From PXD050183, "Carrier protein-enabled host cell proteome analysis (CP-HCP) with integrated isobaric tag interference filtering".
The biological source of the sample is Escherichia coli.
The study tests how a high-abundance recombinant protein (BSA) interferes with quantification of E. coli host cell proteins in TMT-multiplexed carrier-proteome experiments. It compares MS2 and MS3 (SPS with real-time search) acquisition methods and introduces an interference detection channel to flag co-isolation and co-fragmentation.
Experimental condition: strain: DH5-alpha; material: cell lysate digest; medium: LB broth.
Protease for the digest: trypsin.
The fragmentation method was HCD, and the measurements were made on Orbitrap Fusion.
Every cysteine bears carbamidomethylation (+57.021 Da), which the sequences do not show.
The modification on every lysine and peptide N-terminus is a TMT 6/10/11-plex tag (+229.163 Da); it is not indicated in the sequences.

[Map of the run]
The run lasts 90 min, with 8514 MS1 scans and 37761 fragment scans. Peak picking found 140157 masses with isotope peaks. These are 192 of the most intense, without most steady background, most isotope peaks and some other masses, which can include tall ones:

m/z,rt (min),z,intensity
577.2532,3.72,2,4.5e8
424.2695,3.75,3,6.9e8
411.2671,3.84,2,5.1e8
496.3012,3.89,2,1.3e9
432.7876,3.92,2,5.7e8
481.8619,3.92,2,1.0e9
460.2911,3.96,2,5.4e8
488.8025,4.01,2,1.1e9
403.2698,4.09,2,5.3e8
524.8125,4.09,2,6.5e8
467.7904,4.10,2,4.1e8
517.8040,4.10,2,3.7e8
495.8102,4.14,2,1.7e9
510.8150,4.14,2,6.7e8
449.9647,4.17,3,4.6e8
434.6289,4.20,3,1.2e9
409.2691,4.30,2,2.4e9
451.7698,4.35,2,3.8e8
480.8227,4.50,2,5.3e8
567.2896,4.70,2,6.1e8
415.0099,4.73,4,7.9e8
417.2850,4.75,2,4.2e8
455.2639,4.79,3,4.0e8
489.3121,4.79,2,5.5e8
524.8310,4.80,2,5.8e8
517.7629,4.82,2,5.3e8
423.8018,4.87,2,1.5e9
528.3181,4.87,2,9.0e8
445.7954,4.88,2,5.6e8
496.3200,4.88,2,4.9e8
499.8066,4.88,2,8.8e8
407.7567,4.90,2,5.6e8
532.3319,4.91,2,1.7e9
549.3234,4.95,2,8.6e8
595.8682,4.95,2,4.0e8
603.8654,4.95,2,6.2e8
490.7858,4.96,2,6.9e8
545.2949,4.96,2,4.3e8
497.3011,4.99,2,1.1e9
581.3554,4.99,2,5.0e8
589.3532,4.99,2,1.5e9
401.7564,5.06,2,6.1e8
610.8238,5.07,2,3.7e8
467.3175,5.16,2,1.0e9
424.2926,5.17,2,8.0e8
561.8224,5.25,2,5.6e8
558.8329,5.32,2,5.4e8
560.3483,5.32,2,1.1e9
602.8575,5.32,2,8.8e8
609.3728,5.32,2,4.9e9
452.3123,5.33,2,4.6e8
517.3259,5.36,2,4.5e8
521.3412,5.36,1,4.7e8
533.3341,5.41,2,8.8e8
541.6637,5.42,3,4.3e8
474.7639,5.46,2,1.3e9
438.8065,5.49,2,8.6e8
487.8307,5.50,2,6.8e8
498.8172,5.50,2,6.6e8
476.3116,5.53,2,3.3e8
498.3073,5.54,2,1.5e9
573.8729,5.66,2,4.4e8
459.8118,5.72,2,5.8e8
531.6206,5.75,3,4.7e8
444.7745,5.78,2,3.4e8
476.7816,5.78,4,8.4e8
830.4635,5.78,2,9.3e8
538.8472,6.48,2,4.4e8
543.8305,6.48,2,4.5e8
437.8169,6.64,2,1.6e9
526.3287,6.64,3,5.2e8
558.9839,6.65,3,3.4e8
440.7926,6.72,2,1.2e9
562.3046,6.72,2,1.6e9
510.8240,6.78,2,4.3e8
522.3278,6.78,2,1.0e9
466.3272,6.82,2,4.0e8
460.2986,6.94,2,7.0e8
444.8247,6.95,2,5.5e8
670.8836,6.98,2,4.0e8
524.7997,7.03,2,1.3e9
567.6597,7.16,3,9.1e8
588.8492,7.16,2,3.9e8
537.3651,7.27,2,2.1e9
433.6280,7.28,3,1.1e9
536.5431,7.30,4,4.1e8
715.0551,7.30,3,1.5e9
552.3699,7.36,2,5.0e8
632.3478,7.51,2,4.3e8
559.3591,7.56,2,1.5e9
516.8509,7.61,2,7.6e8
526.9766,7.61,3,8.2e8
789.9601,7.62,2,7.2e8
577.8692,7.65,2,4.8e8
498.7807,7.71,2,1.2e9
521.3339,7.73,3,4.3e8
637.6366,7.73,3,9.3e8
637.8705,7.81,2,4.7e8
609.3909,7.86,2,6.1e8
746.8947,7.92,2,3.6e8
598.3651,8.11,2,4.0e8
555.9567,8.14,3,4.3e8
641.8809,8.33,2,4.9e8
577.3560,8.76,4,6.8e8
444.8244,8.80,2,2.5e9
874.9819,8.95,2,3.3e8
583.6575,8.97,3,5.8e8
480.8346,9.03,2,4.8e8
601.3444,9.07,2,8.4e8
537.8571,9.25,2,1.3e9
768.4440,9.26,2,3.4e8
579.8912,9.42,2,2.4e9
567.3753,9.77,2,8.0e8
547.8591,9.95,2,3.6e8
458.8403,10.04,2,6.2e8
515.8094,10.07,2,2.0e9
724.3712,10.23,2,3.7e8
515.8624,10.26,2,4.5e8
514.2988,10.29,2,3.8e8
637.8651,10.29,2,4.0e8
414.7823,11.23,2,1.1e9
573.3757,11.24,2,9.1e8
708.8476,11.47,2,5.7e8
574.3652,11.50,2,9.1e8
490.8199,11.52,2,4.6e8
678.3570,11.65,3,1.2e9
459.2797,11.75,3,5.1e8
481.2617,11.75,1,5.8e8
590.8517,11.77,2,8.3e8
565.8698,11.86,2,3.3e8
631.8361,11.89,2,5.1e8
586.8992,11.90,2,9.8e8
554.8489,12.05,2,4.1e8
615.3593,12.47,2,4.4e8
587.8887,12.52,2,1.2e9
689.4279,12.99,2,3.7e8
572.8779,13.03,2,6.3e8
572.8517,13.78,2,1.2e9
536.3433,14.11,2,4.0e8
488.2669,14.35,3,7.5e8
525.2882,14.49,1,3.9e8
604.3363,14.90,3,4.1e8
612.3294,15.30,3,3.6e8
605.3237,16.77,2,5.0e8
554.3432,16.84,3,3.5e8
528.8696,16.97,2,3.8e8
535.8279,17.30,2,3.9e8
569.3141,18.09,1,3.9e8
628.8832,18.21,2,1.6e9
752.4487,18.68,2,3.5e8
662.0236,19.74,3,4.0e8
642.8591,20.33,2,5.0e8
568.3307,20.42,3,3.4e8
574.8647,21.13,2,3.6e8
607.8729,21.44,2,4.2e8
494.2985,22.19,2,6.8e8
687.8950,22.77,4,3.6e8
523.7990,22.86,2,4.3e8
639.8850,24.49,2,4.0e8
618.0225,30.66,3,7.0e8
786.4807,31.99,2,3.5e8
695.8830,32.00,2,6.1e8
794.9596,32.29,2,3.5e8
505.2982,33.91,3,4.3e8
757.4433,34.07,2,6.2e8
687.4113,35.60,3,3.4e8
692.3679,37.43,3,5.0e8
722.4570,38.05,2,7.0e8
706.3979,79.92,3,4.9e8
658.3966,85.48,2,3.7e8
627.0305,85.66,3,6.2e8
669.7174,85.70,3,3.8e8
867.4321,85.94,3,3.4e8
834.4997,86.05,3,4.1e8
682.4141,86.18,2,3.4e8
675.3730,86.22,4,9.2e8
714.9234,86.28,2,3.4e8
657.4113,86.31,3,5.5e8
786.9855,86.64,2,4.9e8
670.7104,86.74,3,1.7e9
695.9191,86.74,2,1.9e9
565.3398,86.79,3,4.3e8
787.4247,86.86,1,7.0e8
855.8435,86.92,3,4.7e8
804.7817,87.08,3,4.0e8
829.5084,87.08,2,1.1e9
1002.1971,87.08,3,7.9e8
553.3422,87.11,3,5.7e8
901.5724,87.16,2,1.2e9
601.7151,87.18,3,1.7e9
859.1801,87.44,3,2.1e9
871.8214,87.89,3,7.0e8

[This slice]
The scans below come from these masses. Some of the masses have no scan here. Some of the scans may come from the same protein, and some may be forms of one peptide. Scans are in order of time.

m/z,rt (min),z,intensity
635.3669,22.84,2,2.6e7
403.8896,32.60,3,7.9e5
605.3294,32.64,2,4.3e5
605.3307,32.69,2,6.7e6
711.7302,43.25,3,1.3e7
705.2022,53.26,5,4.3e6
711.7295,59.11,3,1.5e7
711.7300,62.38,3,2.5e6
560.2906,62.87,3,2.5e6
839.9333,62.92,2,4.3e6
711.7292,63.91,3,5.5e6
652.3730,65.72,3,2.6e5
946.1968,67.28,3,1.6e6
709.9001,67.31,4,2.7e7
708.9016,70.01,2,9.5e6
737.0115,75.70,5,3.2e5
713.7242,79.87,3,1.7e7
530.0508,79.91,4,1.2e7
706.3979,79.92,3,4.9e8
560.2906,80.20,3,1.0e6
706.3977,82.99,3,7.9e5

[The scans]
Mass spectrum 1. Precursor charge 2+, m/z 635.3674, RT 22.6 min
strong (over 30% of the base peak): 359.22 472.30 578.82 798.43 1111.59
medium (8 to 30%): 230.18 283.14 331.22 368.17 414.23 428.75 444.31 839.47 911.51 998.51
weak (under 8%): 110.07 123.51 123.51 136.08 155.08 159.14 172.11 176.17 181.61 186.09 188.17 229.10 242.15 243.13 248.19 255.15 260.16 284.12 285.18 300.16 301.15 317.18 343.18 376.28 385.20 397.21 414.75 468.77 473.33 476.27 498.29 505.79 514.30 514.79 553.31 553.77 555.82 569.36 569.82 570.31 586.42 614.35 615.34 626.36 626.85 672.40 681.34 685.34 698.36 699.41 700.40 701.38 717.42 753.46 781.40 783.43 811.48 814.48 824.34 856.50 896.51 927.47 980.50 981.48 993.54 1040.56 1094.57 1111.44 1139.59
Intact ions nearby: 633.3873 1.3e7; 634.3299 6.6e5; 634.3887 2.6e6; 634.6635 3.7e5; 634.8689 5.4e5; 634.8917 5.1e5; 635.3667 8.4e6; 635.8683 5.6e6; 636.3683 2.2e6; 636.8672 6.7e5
Fragment matches: 260.16: y(2) +QL, 317.18: y(3) +G, 414.23: y(4) +P, 701.38: y(6) +MR, 798.43: y(7) +P, 911.51: y(8) +I, 359.22: b(1) +E, 472.30: b(2) +I, 569.36: b(3) +P, 700.40: b(4) +M, 856.50: b(5) +R, 428.75: b(5)(2+), 505.79: b(7)(2+) +PG, 569.82: b(8)(2+) +Q, 242.15: y(2)-H2O, 243.13: y(2)-NH3, 300.16: y(3)-NH3, 397.21: y(4)-NH3, 553.31: y(5)-NH3, 781.40: y(7)-NH3, 839.47: b(5)-NH3, 468.77: b(6)-NH3(2+), 993.54: b(7)-NH3, 331.22: a(1), 444.31: a(2), 672.40: a(4), 626.36: prec-H2O(2+), 626.85: prec-NH3(2+), 283.14: internal-PGQ, 385.20: internal-PMR, 498.29: internal-IPMR
Peptide matches:
1) EIPMRPGQL (very high, 99%)
Source protein: Glutamate decarboxylase beta (gadB, P69911) (or a close relative)

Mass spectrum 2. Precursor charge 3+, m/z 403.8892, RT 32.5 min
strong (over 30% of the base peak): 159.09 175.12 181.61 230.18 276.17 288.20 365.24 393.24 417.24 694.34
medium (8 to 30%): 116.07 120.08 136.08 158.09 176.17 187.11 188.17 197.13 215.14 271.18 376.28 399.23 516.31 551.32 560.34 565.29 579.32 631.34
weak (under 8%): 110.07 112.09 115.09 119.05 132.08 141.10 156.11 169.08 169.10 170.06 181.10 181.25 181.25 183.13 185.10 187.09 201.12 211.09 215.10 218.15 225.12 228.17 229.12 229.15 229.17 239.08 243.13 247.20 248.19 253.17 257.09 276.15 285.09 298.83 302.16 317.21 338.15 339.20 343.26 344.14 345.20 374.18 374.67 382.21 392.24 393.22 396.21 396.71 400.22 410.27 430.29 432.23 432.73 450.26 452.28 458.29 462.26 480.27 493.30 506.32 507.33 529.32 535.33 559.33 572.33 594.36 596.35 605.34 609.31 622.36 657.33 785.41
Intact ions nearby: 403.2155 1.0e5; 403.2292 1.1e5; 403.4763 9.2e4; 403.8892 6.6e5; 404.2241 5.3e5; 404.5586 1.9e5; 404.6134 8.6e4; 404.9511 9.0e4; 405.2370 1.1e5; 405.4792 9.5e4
Fragment matches: 175.12: y(1) +R, 288.20: y(2) +L, 417.24: y(3) +E, 516.31: y(4) +V, 631.34: y(5) +D, 579.32: b(2) +YW, 694.34: b(3) +D, 158.09: y(1)-NH3, 271.18: y(2)-NH3, 399.23: y(3)-H2O, 400.22: y(3)-NH3, 187.11: internal-DV-CO, 201.12: internal-VE-CO, 215.10: internal-DV, 215.14: internal-EL-CO, 225.12: internal-EL-H2O, 229.12: internal-VE, 243.13: internal-EL, 344.14: internal-DVE, 112.09: imm. R-NH3, 136.08: imm. Y, 159.09: imm. W
Peptide matches:
1) YWDVELR (very high, 99%)
Source protein: Glutamate decarboxylase beta (gadB, P69911) (or a close relative)

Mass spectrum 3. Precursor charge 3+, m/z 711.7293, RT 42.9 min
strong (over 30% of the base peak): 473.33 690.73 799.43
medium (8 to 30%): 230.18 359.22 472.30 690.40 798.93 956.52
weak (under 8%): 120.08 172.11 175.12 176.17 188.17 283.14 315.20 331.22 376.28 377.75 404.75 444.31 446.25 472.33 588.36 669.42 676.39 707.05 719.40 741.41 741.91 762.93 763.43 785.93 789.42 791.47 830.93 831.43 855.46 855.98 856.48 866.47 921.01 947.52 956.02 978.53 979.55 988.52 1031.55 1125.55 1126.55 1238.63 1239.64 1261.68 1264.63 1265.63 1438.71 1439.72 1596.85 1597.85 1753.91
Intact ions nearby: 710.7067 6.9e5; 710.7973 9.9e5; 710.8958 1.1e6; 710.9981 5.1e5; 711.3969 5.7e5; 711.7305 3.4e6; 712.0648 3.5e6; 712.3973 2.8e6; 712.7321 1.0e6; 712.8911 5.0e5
Fragment matches: 376.28: y(1) +K, 473.33: y(2) +P, 588.36: y(3) +D, 719.40: y(4) +M, 866.47: y(5) +F, 979.55: y(6) +L, 1261.68: y(9) +PGQ, 831.43: y(12)(2+) +PM[Oxidation]R, 359.22: b(1) +E, 472.30: b(2) +I, 830.93: b(12)(2+), 855.46: b(5)-NH3, 1596.85: b(12)-CH4SO, 331.22: a(1), 444.31: a(2), 690.40: prec-CH4SO(3+), 283.14: internal-PGQ, 120.08: imm. F
Peptide matches:
1) EIPM[Oxidation]RPGQLFMDPK (very high, 99%)
Source protein: Glutamate decarboxylase beta (gadB, P69911) (or a close relative)

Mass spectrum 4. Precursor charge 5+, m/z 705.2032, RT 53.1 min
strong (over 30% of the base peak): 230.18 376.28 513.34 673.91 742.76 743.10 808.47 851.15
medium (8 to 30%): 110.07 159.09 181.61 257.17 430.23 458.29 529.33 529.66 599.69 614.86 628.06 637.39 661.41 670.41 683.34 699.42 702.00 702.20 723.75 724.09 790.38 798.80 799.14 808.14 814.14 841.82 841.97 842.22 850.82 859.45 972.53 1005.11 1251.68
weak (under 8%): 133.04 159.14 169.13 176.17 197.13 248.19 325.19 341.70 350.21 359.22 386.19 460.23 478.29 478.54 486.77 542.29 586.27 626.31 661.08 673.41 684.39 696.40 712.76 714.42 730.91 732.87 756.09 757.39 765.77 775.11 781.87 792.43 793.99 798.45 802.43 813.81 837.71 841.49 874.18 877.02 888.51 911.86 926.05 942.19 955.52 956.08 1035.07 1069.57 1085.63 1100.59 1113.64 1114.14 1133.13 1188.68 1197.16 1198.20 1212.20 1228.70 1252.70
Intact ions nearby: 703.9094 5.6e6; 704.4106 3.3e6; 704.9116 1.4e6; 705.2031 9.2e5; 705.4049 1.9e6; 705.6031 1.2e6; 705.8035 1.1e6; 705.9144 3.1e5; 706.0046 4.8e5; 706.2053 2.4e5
Fragment matches: 376.28: y(1) +K, 513.34: y(2) +H, 257.17: y(2)(2+), 699.42: y(3) +W, 350.21: y(3)(2+), 859.45: y(4) +C, 430.23: y(4)(2+), 972.53: y(5) +I, 486.77: y(5)(2+), 1100.59: y(6) +Q, 757.39: y(10)(2+), 359.22: b(1) +E, 458.29: b(5)(2+), 1228.70: b(8) +PTD, 614.86: b(8)(2+), 529.33: b(9)(3+) +K, 599.69: b(11)(3+) +PN, 637.39: b(12)(3+) +L, 1005.11: b(13)(2+) +V, 670.41: b(13)(3+), 723.75: b(14)(3+) +C, 1113.64: b(15)(2+) +G, 742.76: b(15)(3+), 775.11: b(16)(3+) +P, 808.14: b(17)(3+) +V, 850.82: b(18)(3+) +Q, 888.51: b(19)(3+) +I, 341.70: y(3)-NH3(2+), 955.52: y(5)-NH3, 542.29: y(6)-NH3(2+), 169.13: internal-PV-CO, 197.13: internal-PV, 684.39: internal-DKPN, 110.07: imm. H, 133.04: imm. C(cam), 159.09: imm. W, 529.66: b(9)(3+)+i, 724.09: b(14)(3+)+i, 743.10: b(15)(3+)+i, 808.47: b(17)(3+)+i, 851.15: b(18)(3+)+i, 1114.14: b(15)(2+)+i
Peptide matches:
1) EAAGKPTDKPNLVCGPVQICWHK (very high, 99%)
Source protein: Glutamate decarboxylase beta (gadB, P69911) (or a close relative)

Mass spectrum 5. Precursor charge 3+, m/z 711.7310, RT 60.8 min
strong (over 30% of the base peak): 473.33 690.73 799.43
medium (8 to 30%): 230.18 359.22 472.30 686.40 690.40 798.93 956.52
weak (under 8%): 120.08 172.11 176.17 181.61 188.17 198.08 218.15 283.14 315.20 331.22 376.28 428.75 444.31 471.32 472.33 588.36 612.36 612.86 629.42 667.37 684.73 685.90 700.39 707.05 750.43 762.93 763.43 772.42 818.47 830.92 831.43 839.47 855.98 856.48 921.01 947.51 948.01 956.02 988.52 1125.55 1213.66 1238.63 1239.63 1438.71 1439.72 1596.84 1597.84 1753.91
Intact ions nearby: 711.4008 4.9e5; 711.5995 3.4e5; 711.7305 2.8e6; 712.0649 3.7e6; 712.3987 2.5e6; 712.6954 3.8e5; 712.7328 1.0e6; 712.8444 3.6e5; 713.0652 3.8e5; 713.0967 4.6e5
The same precursor as scan 3, but 18 min later. A modification may sit on another residue here, which would move the fragments between the two sites. Shared peaks include scan 3's b(1), b(2), b(12)(2+), y(1), y(2), y(3) and y(12)(2+).
Fragment matches: 376.28: y(1) +K, 473.33: y(2) +P, 588.36: y(3) +D, 831.43: y(12)(2+), 359.22: b(1) +E, 472.30: b(2) +I, 700.39: b(4) +PM, 856.48: b(5) +R, 428.75: b(5)(2+), 830.92: b(12)(2+), 818.47: y(5)-CH4SO, 839.47: b(5)-NH3, 1596.84: b(12)-CH4SO, 331.22: a(1), 444.31: a(2), 690.40: prec-CH4SO(3+), 283.14: internal-PGQ, 120.08: imm. F
Peptide matches:
1) EIPMRPGQLFM[Oxidation]DPK (very high, 98%)
Source protein: Glutamate decarboxylase beta (gadB, P69911) (or a close relative)

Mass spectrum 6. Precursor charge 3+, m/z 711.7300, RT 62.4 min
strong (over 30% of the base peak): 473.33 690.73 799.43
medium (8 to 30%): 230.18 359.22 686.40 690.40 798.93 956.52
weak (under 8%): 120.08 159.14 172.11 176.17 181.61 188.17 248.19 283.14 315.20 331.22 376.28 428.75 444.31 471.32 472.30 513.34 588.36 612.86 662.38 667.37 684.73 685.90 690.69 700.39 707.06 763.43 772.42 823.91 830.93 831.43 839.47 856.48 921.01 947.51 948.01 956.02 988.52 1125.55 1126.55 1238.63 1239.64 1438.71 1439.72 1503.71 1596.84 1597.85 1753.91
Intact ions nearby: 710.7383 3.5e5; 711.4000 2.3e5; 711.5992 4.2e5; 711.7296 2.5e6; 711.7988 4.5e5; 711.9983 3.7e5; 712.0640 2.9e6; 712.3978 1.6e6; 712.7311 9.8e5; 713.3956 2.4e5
The same precursor as scan 3, but 19 min later. A modification may sit on another residue here, which would move the fragments between the two sites. The peaks in common include that scan's b(1), b(2), b(12)(2+), y(1), y(2), y(3) and y(12)(2+).
Fragment matches: 376.28: y(1) +K, 473.33: y(2) +P, 588.36: y(3) +D, 831.43: y(12)(2+), 359.22: b(1) +E, 472.30: b(2) +I, 700.39: b(4) +PM, 856.48: b(5) +R, 428.75: b(5)(2+), 830.93: b(12)(2+), 839.47: b(5)-NH3, 331.22: a(1), 444.31: a(2), 690.40: prec-CH4SO(3+), 283.14: internal-PGQ, 120.08: imm. F
Peptide matches:
1) EIPMRPGQLFM[Oxidation]DPK (very high, 98%)
Source protein: Glutamate decarboxylase beta (gadB, P69911) (or a close relative)

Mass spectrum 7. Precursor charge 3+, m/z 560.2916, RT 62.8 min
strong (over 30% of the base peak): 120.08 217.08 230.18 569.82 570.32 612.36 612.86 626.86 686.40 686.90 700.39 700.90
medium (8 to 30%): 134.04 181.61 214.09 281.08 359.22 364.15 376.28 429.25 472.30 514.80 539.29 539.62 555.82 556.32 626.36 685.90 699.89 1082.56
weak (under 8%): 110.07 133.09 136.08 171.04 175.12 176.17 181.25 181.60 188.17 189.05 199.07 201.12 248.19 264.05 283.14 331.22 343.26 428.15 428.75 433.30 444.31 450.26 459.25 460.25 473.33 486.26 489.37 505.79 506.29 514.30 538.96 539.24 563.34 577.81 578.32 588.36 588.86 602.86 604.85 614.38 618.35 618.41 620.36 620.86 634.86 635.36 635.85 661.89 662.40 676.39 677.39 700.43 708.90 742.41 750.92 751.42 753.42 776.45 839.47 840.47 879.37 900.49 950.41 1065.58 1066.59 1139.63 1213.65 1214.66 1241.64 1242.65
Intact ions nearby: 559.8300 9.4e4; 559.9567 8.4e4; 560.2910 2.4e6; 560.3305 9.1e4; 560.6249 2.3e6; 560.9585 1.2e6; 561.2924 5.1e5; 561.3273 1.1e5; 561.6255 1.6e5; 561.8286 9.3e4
Against scan 3, this peptide measures about 454.31 Da lighter. Shared peaks include that scan's b(1) and b(2). Moved by the same mass: that scan's y(3) to 134.04 (y(1) here).
Fragment matches: 134.04: y(1) +D, 281.08: y(2) +M[Oxidation], 428.15: y(3) +F, 359.22: b(1) +E, 472.30: b(2) +I, 700.39: b(4) +PM, 428.75: b(5)(2+) +R, 505.79: b(7)(2+) +PG, 569.82: b(8)(2+) +Q, 626.36: b(9)(2+) +L, 699.89: b(10)(2+) +F, 217.08: y(2)-CH4SO, 364.15: y(3)-CH4SO, 839.47: b(5)-NH3, 331.22: a(1), 444.31: a(2), 538.96: prec-CH4SO(3+), 283.14: internal-PGQ, 120.08: imm. F, 506.29: b(7)(2+)+i
Peptide matches:
1) EIPMRPGQLFM[Oxidation]D (very high, 99%)
Source protein: Glutamate decarboxylase beta (gadB, P69911) (or a close relative)

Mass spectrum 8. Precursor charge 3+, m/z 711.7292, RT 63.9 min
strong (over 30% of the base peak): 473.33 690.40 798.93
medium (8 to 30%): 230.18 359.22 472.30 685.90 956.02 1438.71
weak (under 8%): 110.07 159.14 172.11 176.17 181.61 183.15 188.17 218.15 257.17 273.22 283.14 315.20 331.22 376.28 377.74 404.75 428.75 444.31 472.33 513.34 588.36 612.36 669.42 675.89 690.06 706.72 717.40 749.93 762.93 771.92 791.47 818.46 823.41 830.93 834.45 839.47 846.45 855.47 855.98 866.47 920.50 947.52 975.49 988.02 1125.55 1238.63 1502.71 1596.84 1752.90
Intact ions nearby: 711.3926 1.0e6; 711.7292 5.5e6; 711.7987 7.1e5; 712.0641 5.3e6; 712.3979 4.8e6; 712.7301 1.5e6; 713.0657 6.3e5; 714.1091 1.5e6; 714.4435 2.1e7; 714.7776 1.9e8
Same precursor as scan 3, but 21 min later. A modification may sit on another residue here, which would move the fragments between the two sites. Shared peaks include scan 3's b(1), b(2), b(12)(2+), y(1), y(2) and y(3).
Fragment matches: 376.28: y(1) +K, 473.33: y(2) +P, 588.36: y(3) +D, 717.40: y(10)(2+), 359.22: b(1) +E, 472.30: b(2) +I, 428.75: b(5)(2+) +PMR, 830.93: b(12)(2+), 839.47: b(5)-NH3, 331.22: a(1), 444.31: a(2)
Peptide matches:
1) EIPMRPGQLFM[Oxidation]DPK (moderate, 75%)
2) EIPM[Oxidation]RPGQLFMDPK (very low, 15%)
3) EIPMRP[Oxidation]GQLFMDPK (very low, 10%)
Too few site-determining ions to place the modification firmly.
Source protein: Glutamate decarboxylase beta (gadB, P69911) (or a close relative)

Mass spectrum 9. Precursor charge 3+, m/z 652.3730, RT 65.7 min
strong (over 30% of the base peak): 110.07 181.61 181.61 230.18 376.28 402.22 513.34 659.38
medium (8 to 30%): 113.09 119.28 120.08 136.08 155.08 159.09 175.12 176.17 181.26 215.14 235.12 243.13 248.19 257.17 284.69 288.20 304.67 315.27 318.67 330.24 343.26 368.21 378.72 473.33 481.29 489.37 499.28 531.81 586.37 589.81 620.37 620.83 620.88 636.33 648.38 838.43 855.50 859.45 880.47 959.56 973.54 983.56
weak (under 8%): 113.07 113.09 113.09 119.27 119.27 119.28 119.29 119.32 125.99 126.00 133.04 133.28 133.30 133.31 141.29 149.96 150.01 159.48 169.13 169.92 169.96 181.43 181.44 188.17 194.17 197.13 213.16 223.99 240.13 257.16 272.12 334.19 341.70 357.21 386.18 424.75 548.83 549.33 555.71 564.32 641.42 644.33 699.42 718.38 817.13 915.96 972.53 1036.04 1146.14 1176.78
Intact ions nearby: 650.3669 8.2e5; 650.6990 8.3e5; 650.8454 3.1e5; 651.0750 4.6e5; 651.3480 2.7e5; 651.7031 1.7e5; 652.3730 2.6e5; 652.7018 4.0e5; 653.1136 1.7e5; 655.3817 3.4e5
Against scan 4, this peptide measures about 1566.88 Da lighter. Recurring here: that scan's y(1), y(2), y(2)(2+), y(3), y(4) and y(5).
Fragment matches: 376.28: y(1) +K, 513.34: y(2) +H, 257.17: y(2)(2+), 699.42: y(3) +W, 859.45: y(4) +C, 972.53: y(5) +I, 343.26: b(1) +L, 659.38: b(4) +VCG, 855.50: b(6) +PV, 983.56: b(7) +Q, 341.70: y(3)-NH3(2+), 315.27: a(1), 110.07: imm. H, 133.04: imm. C(cam), 159.09: imm. W
Peptide matches:
1) LVCGPVQICWHK (high, 90%)
Source protein: Glutamate decarboxylase beta (gadB, P69911) (or a close relative)

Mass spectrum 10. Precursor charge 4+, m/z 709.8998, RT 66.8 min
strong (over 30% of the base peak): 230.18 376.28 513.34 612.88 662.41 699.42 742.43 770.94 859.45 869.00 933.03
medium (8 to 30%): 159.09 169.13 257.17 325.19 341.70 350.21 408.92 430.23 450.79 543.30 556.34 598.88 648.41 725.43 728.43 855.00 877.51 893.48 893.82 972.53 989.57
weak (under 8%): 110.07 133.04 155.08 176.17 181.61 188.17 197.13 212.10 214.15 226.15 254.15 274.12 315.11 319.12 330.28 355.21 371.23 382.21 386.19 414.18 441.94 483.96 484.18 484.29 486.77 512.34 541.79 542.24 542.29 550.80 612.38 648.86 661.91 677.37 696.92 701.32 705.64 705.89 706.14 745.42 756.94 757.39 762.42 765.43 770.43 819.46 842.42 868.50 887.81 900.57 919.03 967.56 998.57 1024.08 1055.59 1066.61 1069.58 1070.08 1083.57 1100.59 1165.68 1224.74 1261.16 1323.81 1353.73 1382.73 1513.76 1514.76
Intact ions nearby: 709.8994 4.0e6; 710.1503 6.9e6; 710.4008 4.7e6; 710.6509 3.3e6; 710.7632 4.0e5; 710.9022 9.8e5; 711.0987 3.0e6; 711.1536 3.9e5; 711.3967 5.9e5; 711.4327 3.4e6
Compared with scan 4, the neutral mass is about 685.41 Da lighter. The peaks in common include scan 4's y(3), y(3)(2+), y(4), y(4)(2+), y(5), y(5)(2+), y(6) and y(10)(2+). Shifted by that mass, divided by the ion's charge: scan 4's b(8) to 543.30 (b(3) here), b(13)(2+) to 662.41 (b(8)(2+) here), b(15)(2+) to 770.94 (b(10)(2+) here).
Fragment matches: 376.28: y(1) +K, 513.34: y(2) +H, 257.17: y(2)(2+), 699.42: y(3) +W, 350.21: y(3)(2+), 859.45: y(4) +C, 430.23: y(4)(2+), 972.53: y(5) +I, 486.77: y(5)(2+), 1100.59: y(6) +Q, 550.80: y(6)(2+), 648.86: y(8)(2+) +PV, 1353.73: y(9) +G, 677.37: y(9)(2+), 1513.76: y(10) +C, 757.39: y(10)(2+), 765.43: y(15)(3+), 543.30: b(3) +PTD, 900.57: b(4) +K, 450.79: b(4)(2+), 556.34: b(6)(2+) +PN, 1224.74: b(7) +L, 612.88: b(7)(2+), 1323.81: b(8) +V, 662.41: b(8)(2+), 742.43: b(9)(2+) +C, 770.94: b(10)(2+) +G, 819.46: b(11)(2+) +P, 869.00: b(12)(2+) +V, 933.03: b(13)(2+) +Q, 989.57: b(14)(2+) +I, 1069.58: b(15)(2+) +C, 341.70: y(3)-NH3(2+), 842.42: y(4)-NH3, 1083.57: y(6)-NH3, 542.29: y(6)-NH3(2+), 762.42: b(10)-NH3(2+), 705.64: prec-NH3(4+), 155.08: internal-GP, 169.13: internal-PV-CO, 197.13: internal-PV, 212.10: internal-PN, 254.15: internal-GPV, 274.12: internal-IC, 315.11: internal-CGP, 325.19: internal-PNL, 382.21: internal-GPVQ, 414.18: internal-VCGP, 484.18: internal-CWH, 110.07: imm. H, 133.04: imm. C(cam), 159.09: imm. W, 705.89: prec-NH3(4+)+i, 706.14: prec-NH3(4+)+2i, 1070.08: b(15)(2+)+i, 1514.76: y(10)+i
Peptide matches:
1) PTDKPNLVCGPVQICWHK (very high, 99%)
Source protein: Glutamate decarboxylase beta (gadB, P69911) (or a close relative)

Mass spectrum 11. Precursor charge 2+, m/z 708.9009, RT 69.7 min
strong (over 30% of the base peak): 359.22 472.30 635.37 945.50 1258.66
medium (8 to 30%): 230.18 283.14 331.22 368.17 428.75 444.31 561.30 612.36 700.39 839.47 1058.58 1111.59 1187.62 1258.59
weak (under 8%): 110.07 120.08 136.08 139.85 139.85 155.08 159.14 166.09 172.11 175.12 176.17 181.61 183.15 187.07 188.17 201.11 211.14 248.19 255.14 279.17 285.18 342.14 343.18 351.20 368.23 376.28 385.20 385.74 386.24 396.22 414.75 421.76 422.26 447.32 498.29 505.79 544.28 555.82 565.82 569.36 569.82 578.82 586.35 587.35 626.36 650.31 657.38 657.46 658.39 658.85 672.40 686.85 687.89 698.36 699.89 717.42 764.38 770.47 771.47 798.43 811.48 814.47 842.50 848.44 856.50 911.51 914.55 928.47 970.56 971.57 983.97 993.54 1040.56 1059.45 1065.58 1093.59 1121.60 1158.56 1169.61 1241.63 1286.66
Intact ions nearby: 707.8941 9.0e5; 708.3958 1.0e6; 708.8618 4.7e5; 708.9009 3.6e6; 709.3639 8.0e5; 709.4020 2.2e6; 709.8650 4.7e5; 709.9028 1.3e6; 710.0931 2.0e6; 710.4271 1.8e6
Against scan 1, the neutral mass is about 147.07 Da heavier. Shared peaks include that scan's b(1), b(2), b(3), b(4), b(5), b(5)(2+), b(7)(2+) and b(8)(2+). Moved by the same mass: that scan's y(4) to 561.30 (y(5) here), y(6) to 848.44 (y(7) here), y(7) to 945.50 (y(8) here), y(8) to 1058.58 (y(9) here).
Fragment matches: 166.09: y(1) +F, 279.17: y(2) +L, 561.30: y(5) +PGQ, 717.42: y(6) +R, 848.44: y(7) +M, 945.50: y(8) +P, 1058.58: y(9) +I, 359.22: b(1) +E, 472.30: b(2) +I, 569.36: b(3) +P, 700.39: b(4) +M, 856.50: b(5) +R, 428.75: b(5)(2+), 505.79: b(7)(2+) +PG, 569.82: b(8)(2+) +Q, 626.36: b(9)(2+) +L, 544.28: y(5)-NH3, 928.47: y(8)-NH3, 839.47: b(5)-NH3, 993.54: b(7)-NH3, 1121.60: b(8)-NH3, 331.22: a(1), 444.31: a(2), 672.40: a(4), 699.89: prec-H2O(2+), 283.14: internal-PGQ, 385.20: internal-PMR, 396.22: internal-PGQL, 498.29: internal-IPMR, 120.08: imm. F
Peptide matches:
1) EIPMRPGQLF (very high, 99%)
Source protein: Glutamate decarboxylase beta (gadB, P69911) (or a close relative)

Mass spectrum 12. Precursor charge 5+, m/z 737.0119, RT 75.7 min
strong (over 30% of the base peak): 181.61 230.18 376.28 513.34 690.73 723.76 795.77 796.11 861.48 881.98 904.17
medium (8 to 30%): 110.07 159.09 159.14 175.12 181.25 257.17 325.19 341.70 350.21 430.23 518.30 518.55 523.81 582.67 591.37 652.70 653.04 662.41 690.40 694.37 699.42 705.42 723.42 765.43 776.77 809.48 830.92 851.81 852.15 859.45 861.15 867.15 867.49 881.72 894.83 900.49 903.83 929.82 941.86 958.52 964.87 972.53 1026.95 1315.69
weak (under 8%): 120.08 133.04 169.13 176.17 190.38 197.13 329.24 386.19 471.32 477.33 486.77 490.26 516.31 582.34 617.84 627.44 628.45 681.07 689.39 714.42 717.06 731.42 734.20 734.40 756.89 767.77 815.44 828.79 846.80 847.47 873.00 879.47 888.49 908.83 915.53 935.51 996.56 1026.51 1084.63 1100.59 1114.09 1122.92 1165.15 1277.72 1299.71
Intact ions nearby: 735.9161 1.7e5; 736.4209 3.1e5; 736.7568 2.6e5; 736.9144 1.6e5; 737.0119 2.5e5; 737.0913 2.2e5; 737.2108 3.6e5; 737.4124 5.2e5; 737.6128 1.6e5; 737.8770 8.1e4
Against scan 4, this peptide measures about 159.04 Da heavier. Recurring here: scan 4's y(2)(2+), y(3), y(3)(2+), y(4), y(4)(2+), y(5), y(5)(2+) and y(6). Moved by the same mass, divided by the ion's charge: scan 4's b(8)(2+) to 694.37 (b(9)(2+) here), b(9)(3+) to 582.34 (b(10)(3+) here), b(11)(3+) to 652.70 (b(12)(3+) here), b(12)(3+) to 690.40 (b(13)(3+) here), b(13)(2+) to 1084.63 (b(14)(2+) here).
Fragment matches: 376.28: y(1) +K, 513.34: y(2) +H, 257.17: y(2)(2+), 699.42: y(3) +W, 350.21: y(3)(2+), 859.45: y(4) +C, 430.23: y(4)(2+), 972.53: y(5) +I, 486.77: y(5)(2+), 1100.59: y(6) +Q, 765.43: y(15)(3+), 846.80: y(17)(3+) +T[Formyl]D, 490.26: b(2) +ME, 523.81: b(6)(2+), 694.37: b(9)(2+) +PT[Formyl]D, 873.00: b(10)(2+) +K, 582.34: b(10)(3+), 652.70: b(12)(3+) +PN, 690.40: b(13)(3+) +L, 1084.63: b(14)(2+) +V, 723.42: b(14)(3+), 776.77: b(15)(3+) +C, 795.77: b(16)(3+) +G, 861.15: b(18)(3+) +PV, 903.83: b(19)(3+) +Q, 341.70: y(3)-NH3(2+), 110.07: imm. H, 133.04: imm. C(cam), 159.09: imm. W, 653.04: b(12)(3+)+i, 723.76: b(14)(3+)+i, 796.11: b(16)(3+)+i, 861.48: b(18)(3+)+i, 904.17: b(19)(3+)+i
Peptide matches:
1) MEAAGKPT[Formyl]DKPNLVCGPVQICWHK (high, 85%)
Source protein: Glutamate decarboxylase beta (gadB, P69911) (or a close relative)

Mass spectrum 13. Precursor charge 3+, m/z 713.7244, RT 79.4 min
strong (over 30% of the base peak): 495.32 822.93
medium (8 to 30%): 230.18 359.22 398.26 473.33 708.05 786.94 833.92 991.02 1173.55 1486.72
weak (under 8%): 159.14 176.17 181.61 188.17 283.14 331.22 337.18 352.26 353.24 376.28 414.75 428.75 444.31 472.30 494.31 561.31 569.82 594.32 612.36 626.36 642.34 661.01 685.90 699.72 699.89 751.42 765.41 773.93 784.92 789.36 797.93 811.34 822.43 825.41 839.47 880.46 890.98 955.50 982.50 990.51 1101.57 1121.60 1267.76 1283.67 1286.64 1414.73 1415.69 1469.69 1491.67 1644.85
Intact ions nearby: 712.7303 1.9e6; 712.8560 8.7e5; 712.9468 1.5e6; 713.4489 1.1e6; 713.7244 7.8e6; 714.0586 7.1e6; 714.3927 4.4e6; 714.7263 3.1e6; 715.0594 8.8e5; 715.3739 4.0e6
Against scan 5, the neutral mass is about 5.98 Da heavier. The peaks in common include that scan's b(2), b(5)(2+), y(1) and y(2). Shifted by that mass, divided by the ion's charge: that scan's b(12)(2+) to 833.92.
Fragment matches: 376.28: y(1) +K, 473.33: y(2) +P, 1283.67: y(9), 642.34: y(9)(2+), 890.98: y(13)(2+), 594.32: y(13)(3+), 472.30: b(2) +EI, 428.75: b(5)(2+) +PMR, 569.82: b(8)(2+) +PGQ, 626.36: b(9)(2+) +L, 699.89: b(10)(2+) +F, 765.41: b(11)(2+) +M, 833.92: b(12)(2+) +D[Cation:Na], 839.47: b(5)-NH3, 1121.60: b(8)-NH3, 561.31: b(8)-NH3(2+), 825.41: b(12)-NH3(2+), 444.31: a(2), 708.05: prec-NH3(3+), 283.14: internal-PGQ
Peptide matches:
1) EIPMRPGQLFMDPK with a sodium ion in place of a proton (+21.982 Da); the site is not settled (high, 90%)
Source protein: Glutamate decarboxylase beta (gadB, P69911) (or a close relative)

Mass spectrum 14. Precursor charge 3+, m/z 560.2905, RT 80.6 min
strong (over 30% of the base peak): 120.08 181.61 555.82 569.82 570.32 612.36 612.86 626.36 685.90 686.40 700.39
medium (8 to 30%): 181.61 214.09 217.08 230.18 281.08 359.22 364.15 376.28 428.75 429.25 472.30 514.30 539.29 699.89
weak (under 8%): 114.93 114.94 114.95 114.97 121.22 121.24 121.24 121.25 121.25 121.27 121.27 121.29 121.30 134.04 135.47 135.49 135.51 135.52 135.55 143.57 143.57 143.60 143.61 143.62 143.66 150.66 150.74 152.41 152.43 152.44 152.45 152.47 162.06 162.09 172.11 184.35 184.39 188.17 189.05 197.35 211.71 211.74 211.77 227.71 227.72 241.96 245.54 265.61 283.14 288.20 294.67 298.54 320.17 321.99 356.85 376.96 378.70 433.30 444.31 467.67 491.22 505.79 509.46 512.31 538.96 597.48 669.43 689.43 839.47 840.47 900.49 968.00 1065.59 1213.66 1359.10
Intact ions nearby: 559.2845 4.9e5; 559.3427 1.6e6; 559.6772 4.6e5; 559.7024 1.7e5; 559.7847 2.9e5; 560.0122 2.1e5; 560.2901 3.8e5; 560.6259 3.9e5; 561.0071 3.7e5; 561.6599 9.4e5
Same precursor as scan 7, but 18 min later. Recurring here: that scan's b(4), b(5)(2+), b(7)(2+), b(8)(2+), b(9)(2+), b(10)(2+), y(1) and y(2).
Fragment matches: 134.04: y(1) +D, 281.08: y(2) +M[Oxidation], 359.22: b(1) +E, 472.30: b(2) +I, 700.39: b(4) +PM, 428.75: b(5)(2+) +R, 505.79: b(7)(2+) +PG, 569.82: b(8)(2+) +Q, 626.36: b(9)(2+) +L, 699.89: b(10)(2+) +F, 217.08: y(2)-CH4SO, 364.15: y(3)-CH4SO, 839.47: b(5)-NH3, 444.31: a(2), 538.96: prec-CH4SO(3+), 283.14: internal-PGQ, 120.08: imm. F, 539.29: prec-CH4SO(3+)+i, 570.32: b(8)(2+)+i
Peptide matches:
1) EIPMRPGQLFM[Oxidation]D (very high, 99%)
Source protein: Glutamate decarboxylase beta (gadB, P69911) (or a close relative)

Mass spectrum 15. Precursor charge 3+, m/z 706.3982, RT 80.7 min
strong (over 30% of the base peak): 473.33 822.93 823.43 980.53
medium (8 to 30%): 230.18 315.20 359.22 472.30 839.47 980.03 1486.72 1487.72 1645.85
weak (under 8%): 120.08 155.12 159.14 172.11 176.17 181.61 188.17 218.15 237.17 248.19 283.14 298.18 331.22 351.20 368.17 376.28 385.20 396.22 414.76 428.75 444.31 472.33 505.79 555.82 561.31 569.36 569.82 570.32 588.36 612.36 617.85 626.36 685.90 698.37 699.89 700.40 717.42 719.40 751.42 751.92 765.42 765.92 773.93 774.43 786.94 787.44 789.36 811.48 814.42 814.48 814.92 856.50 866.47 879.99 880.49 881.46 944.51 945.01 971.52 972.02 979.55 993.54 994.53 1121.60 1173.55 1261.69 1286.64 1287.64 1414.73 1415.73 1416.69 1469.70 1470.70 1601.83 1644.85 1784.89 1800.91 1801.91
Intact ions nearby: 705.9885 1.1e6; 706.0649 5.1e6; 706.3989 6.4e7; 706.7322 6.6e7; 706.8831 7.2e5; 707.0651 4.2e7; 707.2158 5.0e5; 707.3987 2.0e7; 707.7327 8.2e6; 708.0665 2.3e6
Compared with scan 3, the neutral mass is about 15.99 Da lighter. Recurring here: that scan's b(2), y(1), y(2), y(3), y(4), y(5), y(6) and y(9). Moved by the same mass, divided by the ion's charge: that scan's b(12)(2+) to 822.93.
Fragment matches: 376.28: y(1) +K, 473.33: y(2) +P, 237.17: y(2)(2+), 588.36: y(3) +D, 719.40: y(4) +M, 866.47: y(5) +F, 979.55: y(6) +L, 1261.69: y(9) +PGQ, 879.99: y(13)(2+), 359.22: b(1) +E, 472.30: b(2) +I, 569.36: b(3) +P, 700.40: b(4) +M, 856.50: b(5) +R, 428.75: b(5)(2+), 505.79: b(7)(2+) +PG, 569.82: b(8)(2+) +Q, 626.36: b(9)(2+) +L, 699.89: b(10)(2+) +F, 765.42: b(11)(2+) +M, 1644.85: b(12) +D, 822.93: b(12)(2+), 351.20: y(4)-H2O(2+), 765.92: y(11)-H2O(2+), 814.92: y(12)-NH3(2+), 839.47: b(5)-NH3, 993.54: b(7)-NH3, 1121.60: b(8)-NH3, 561.31: b(8)-NH3(2+), 617.85: b(9)-NH3(2+), 814.42: b(12)-NH3(2+), 331.22: a(1), 444.31: a(2), 283.14: internal-PGQ, 385.20: internal-PMR, 396.22: internal-PGQL, 120.08: imm. F, 570.32: b(8)(2+)+i, 823.43: b(12)(2+)+i
Peptide matches:
1) EIPMRPGQLFMDPK (very high, 99%)
Source protein: Glutamate decarboxylase beta (gadB, P69911) (or a close relative)

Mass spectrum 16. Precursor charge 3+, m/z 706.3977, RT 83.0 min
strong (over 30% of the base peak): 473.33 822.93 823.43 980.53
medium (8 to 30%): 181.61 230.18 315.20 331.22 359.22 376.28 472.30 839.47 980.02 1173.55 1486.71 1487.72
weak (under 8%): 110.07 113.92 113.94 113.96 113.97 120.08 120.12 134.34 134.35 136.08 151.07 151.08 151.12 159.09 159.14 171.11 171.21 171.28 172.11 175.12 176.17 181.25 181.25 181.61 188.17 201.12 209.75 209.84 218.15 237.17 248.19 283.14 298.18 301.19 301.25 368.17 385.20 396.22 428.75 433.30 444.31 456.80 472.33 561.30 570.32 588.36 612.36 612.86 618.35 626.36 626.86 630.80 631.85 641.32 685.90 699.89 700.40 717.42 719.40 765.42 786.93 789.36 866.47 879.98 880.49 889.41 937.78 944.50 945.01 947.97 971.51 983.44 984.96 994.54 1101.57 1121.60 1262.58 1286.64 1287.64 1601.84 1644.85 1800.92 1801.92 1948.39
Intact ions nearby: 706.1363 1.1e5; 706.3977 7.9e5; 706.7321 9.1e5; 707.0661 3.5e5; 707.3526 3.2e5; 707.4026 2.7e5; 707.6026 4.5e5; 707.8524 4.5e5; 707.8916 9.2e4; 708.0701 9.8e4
The same precursor as scan 15, but 2 min later. Shared peaks include scan 15's b(12)(2+), y(1), y(2), y(2)(2+), y(3), y(4), y(5) and y(13)(2+).
Fragment matches: 376.28: y(1) +K, 473.33: y(2) +P, 237.17: y(2)(2+), 588.36: y(3) +D, 719.40: y(4) +M, 866.47: y(5) +F, 823.43: y(12)(2+), 879.98: y(13)(2+) +I, 359.22: b(1) +E, 472.30: b(2) +I, 700.40: b(4) +PM, 428.75: b(5)(2+) +R, 626.36: b(9)(2+), 699.89: b(10)(2+) +F, 765.42: b(11)(2+) +M, 1644.85: b(12) +D, 822.93: b(12)(2+), 839.47: b(5)-NH3, 1121.60: b(8)-NH3, 561.30: b(8)-NH3(2+), 331.22: a(1), 444.31: a(2), 283.14: internal-PGQ, 120.08: imm. F, 626.86: b(9)(2+)+i
Peptide matches:
1) EIPMRPGQLFMDPK (very high, 99%)
Source protein: Glutamate decarboxylase beta (gadB, P69911) (or a close relative)

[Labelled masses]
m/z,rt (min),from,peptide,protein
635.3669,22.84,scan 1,EIPMRPGQL,gadB (or a close relative)
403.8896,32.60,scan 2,YWDVELR,gadB (or a close relative)
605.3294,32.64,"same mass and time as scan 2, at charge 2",YWDVELR,gadB (or a close relative)
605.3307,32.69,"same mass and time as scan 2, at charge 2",YWDVELR,gadB (or a close relative)
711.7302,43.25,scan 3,EIPM[Oxidation]RPGQLFMDPK,gadB (or a close relative)
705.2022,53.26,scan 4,EAAGKPTDKPNLVCGPVQICWHK,gadB (or a close relative)
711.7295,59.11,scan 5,EIPMRPGQLFM[Oxidation]DPK,gadB (or a close relative)
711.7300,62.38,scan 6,EIPMRPGQLFM[Oxidation]DPK,gadB (or a close relative)
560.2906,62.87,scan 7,EIPMRPGQLFM[Oxidation]D,gadB (or a close relative)
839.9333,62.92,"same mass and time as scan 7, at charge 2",EIPMRPGQLFM[Oxidation]D,gadB (or a close relative)
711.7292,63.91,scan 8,EIPMRPGQLFM[Oxidation]DPK (site uncertain),gadB (or a close relative)
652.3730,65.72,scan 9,LVCGPVQICWHK,gadB (or a close relative)
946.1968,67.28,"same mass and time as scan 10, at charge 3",PTDKPNLVCGPVQICWHK,gadB (or a close relative)
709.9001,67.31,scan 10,PTDKPNLVCGPVQICWHK,gadB (or a close relative)
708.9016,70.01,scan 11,EIPMRPGQLF,gadB (or a close relative)
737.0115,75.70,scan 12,MEAAGKPT[Formyl]DKPNLVCGPVQICWHK,gadB (or a close relative)
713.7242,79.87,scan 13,EIPMRPGQLFMDPK with a sodium ion in place of a proton (+21.982 Da); the site is not settled,gadB (or a close relative)
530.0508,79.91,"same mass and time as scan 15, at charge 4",EIPMRPGQLFMDPK,gadB (or a close relative)
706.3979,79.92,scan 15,EIPMRPGQLFMDPK,gadB (or a close relative)
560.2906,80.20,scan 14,EIPMRPGQLFM[Oxidation]D,gadB (or a close relative)
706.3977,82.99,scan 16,EIPMRPGQLFMDPK,gadB (or a close relative)

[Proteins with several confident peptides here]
- Scans 1, 2, 3, 4, 5, 6, 7, 8, 9, 10, 11, 12, 13, 14, 15 and 16: 9 peptides of Glutamate decarboxylase beta (gadB, P69911). These scans cover residues 145-168 and 172-192 of its 466 residues. Each could also come from a close relative.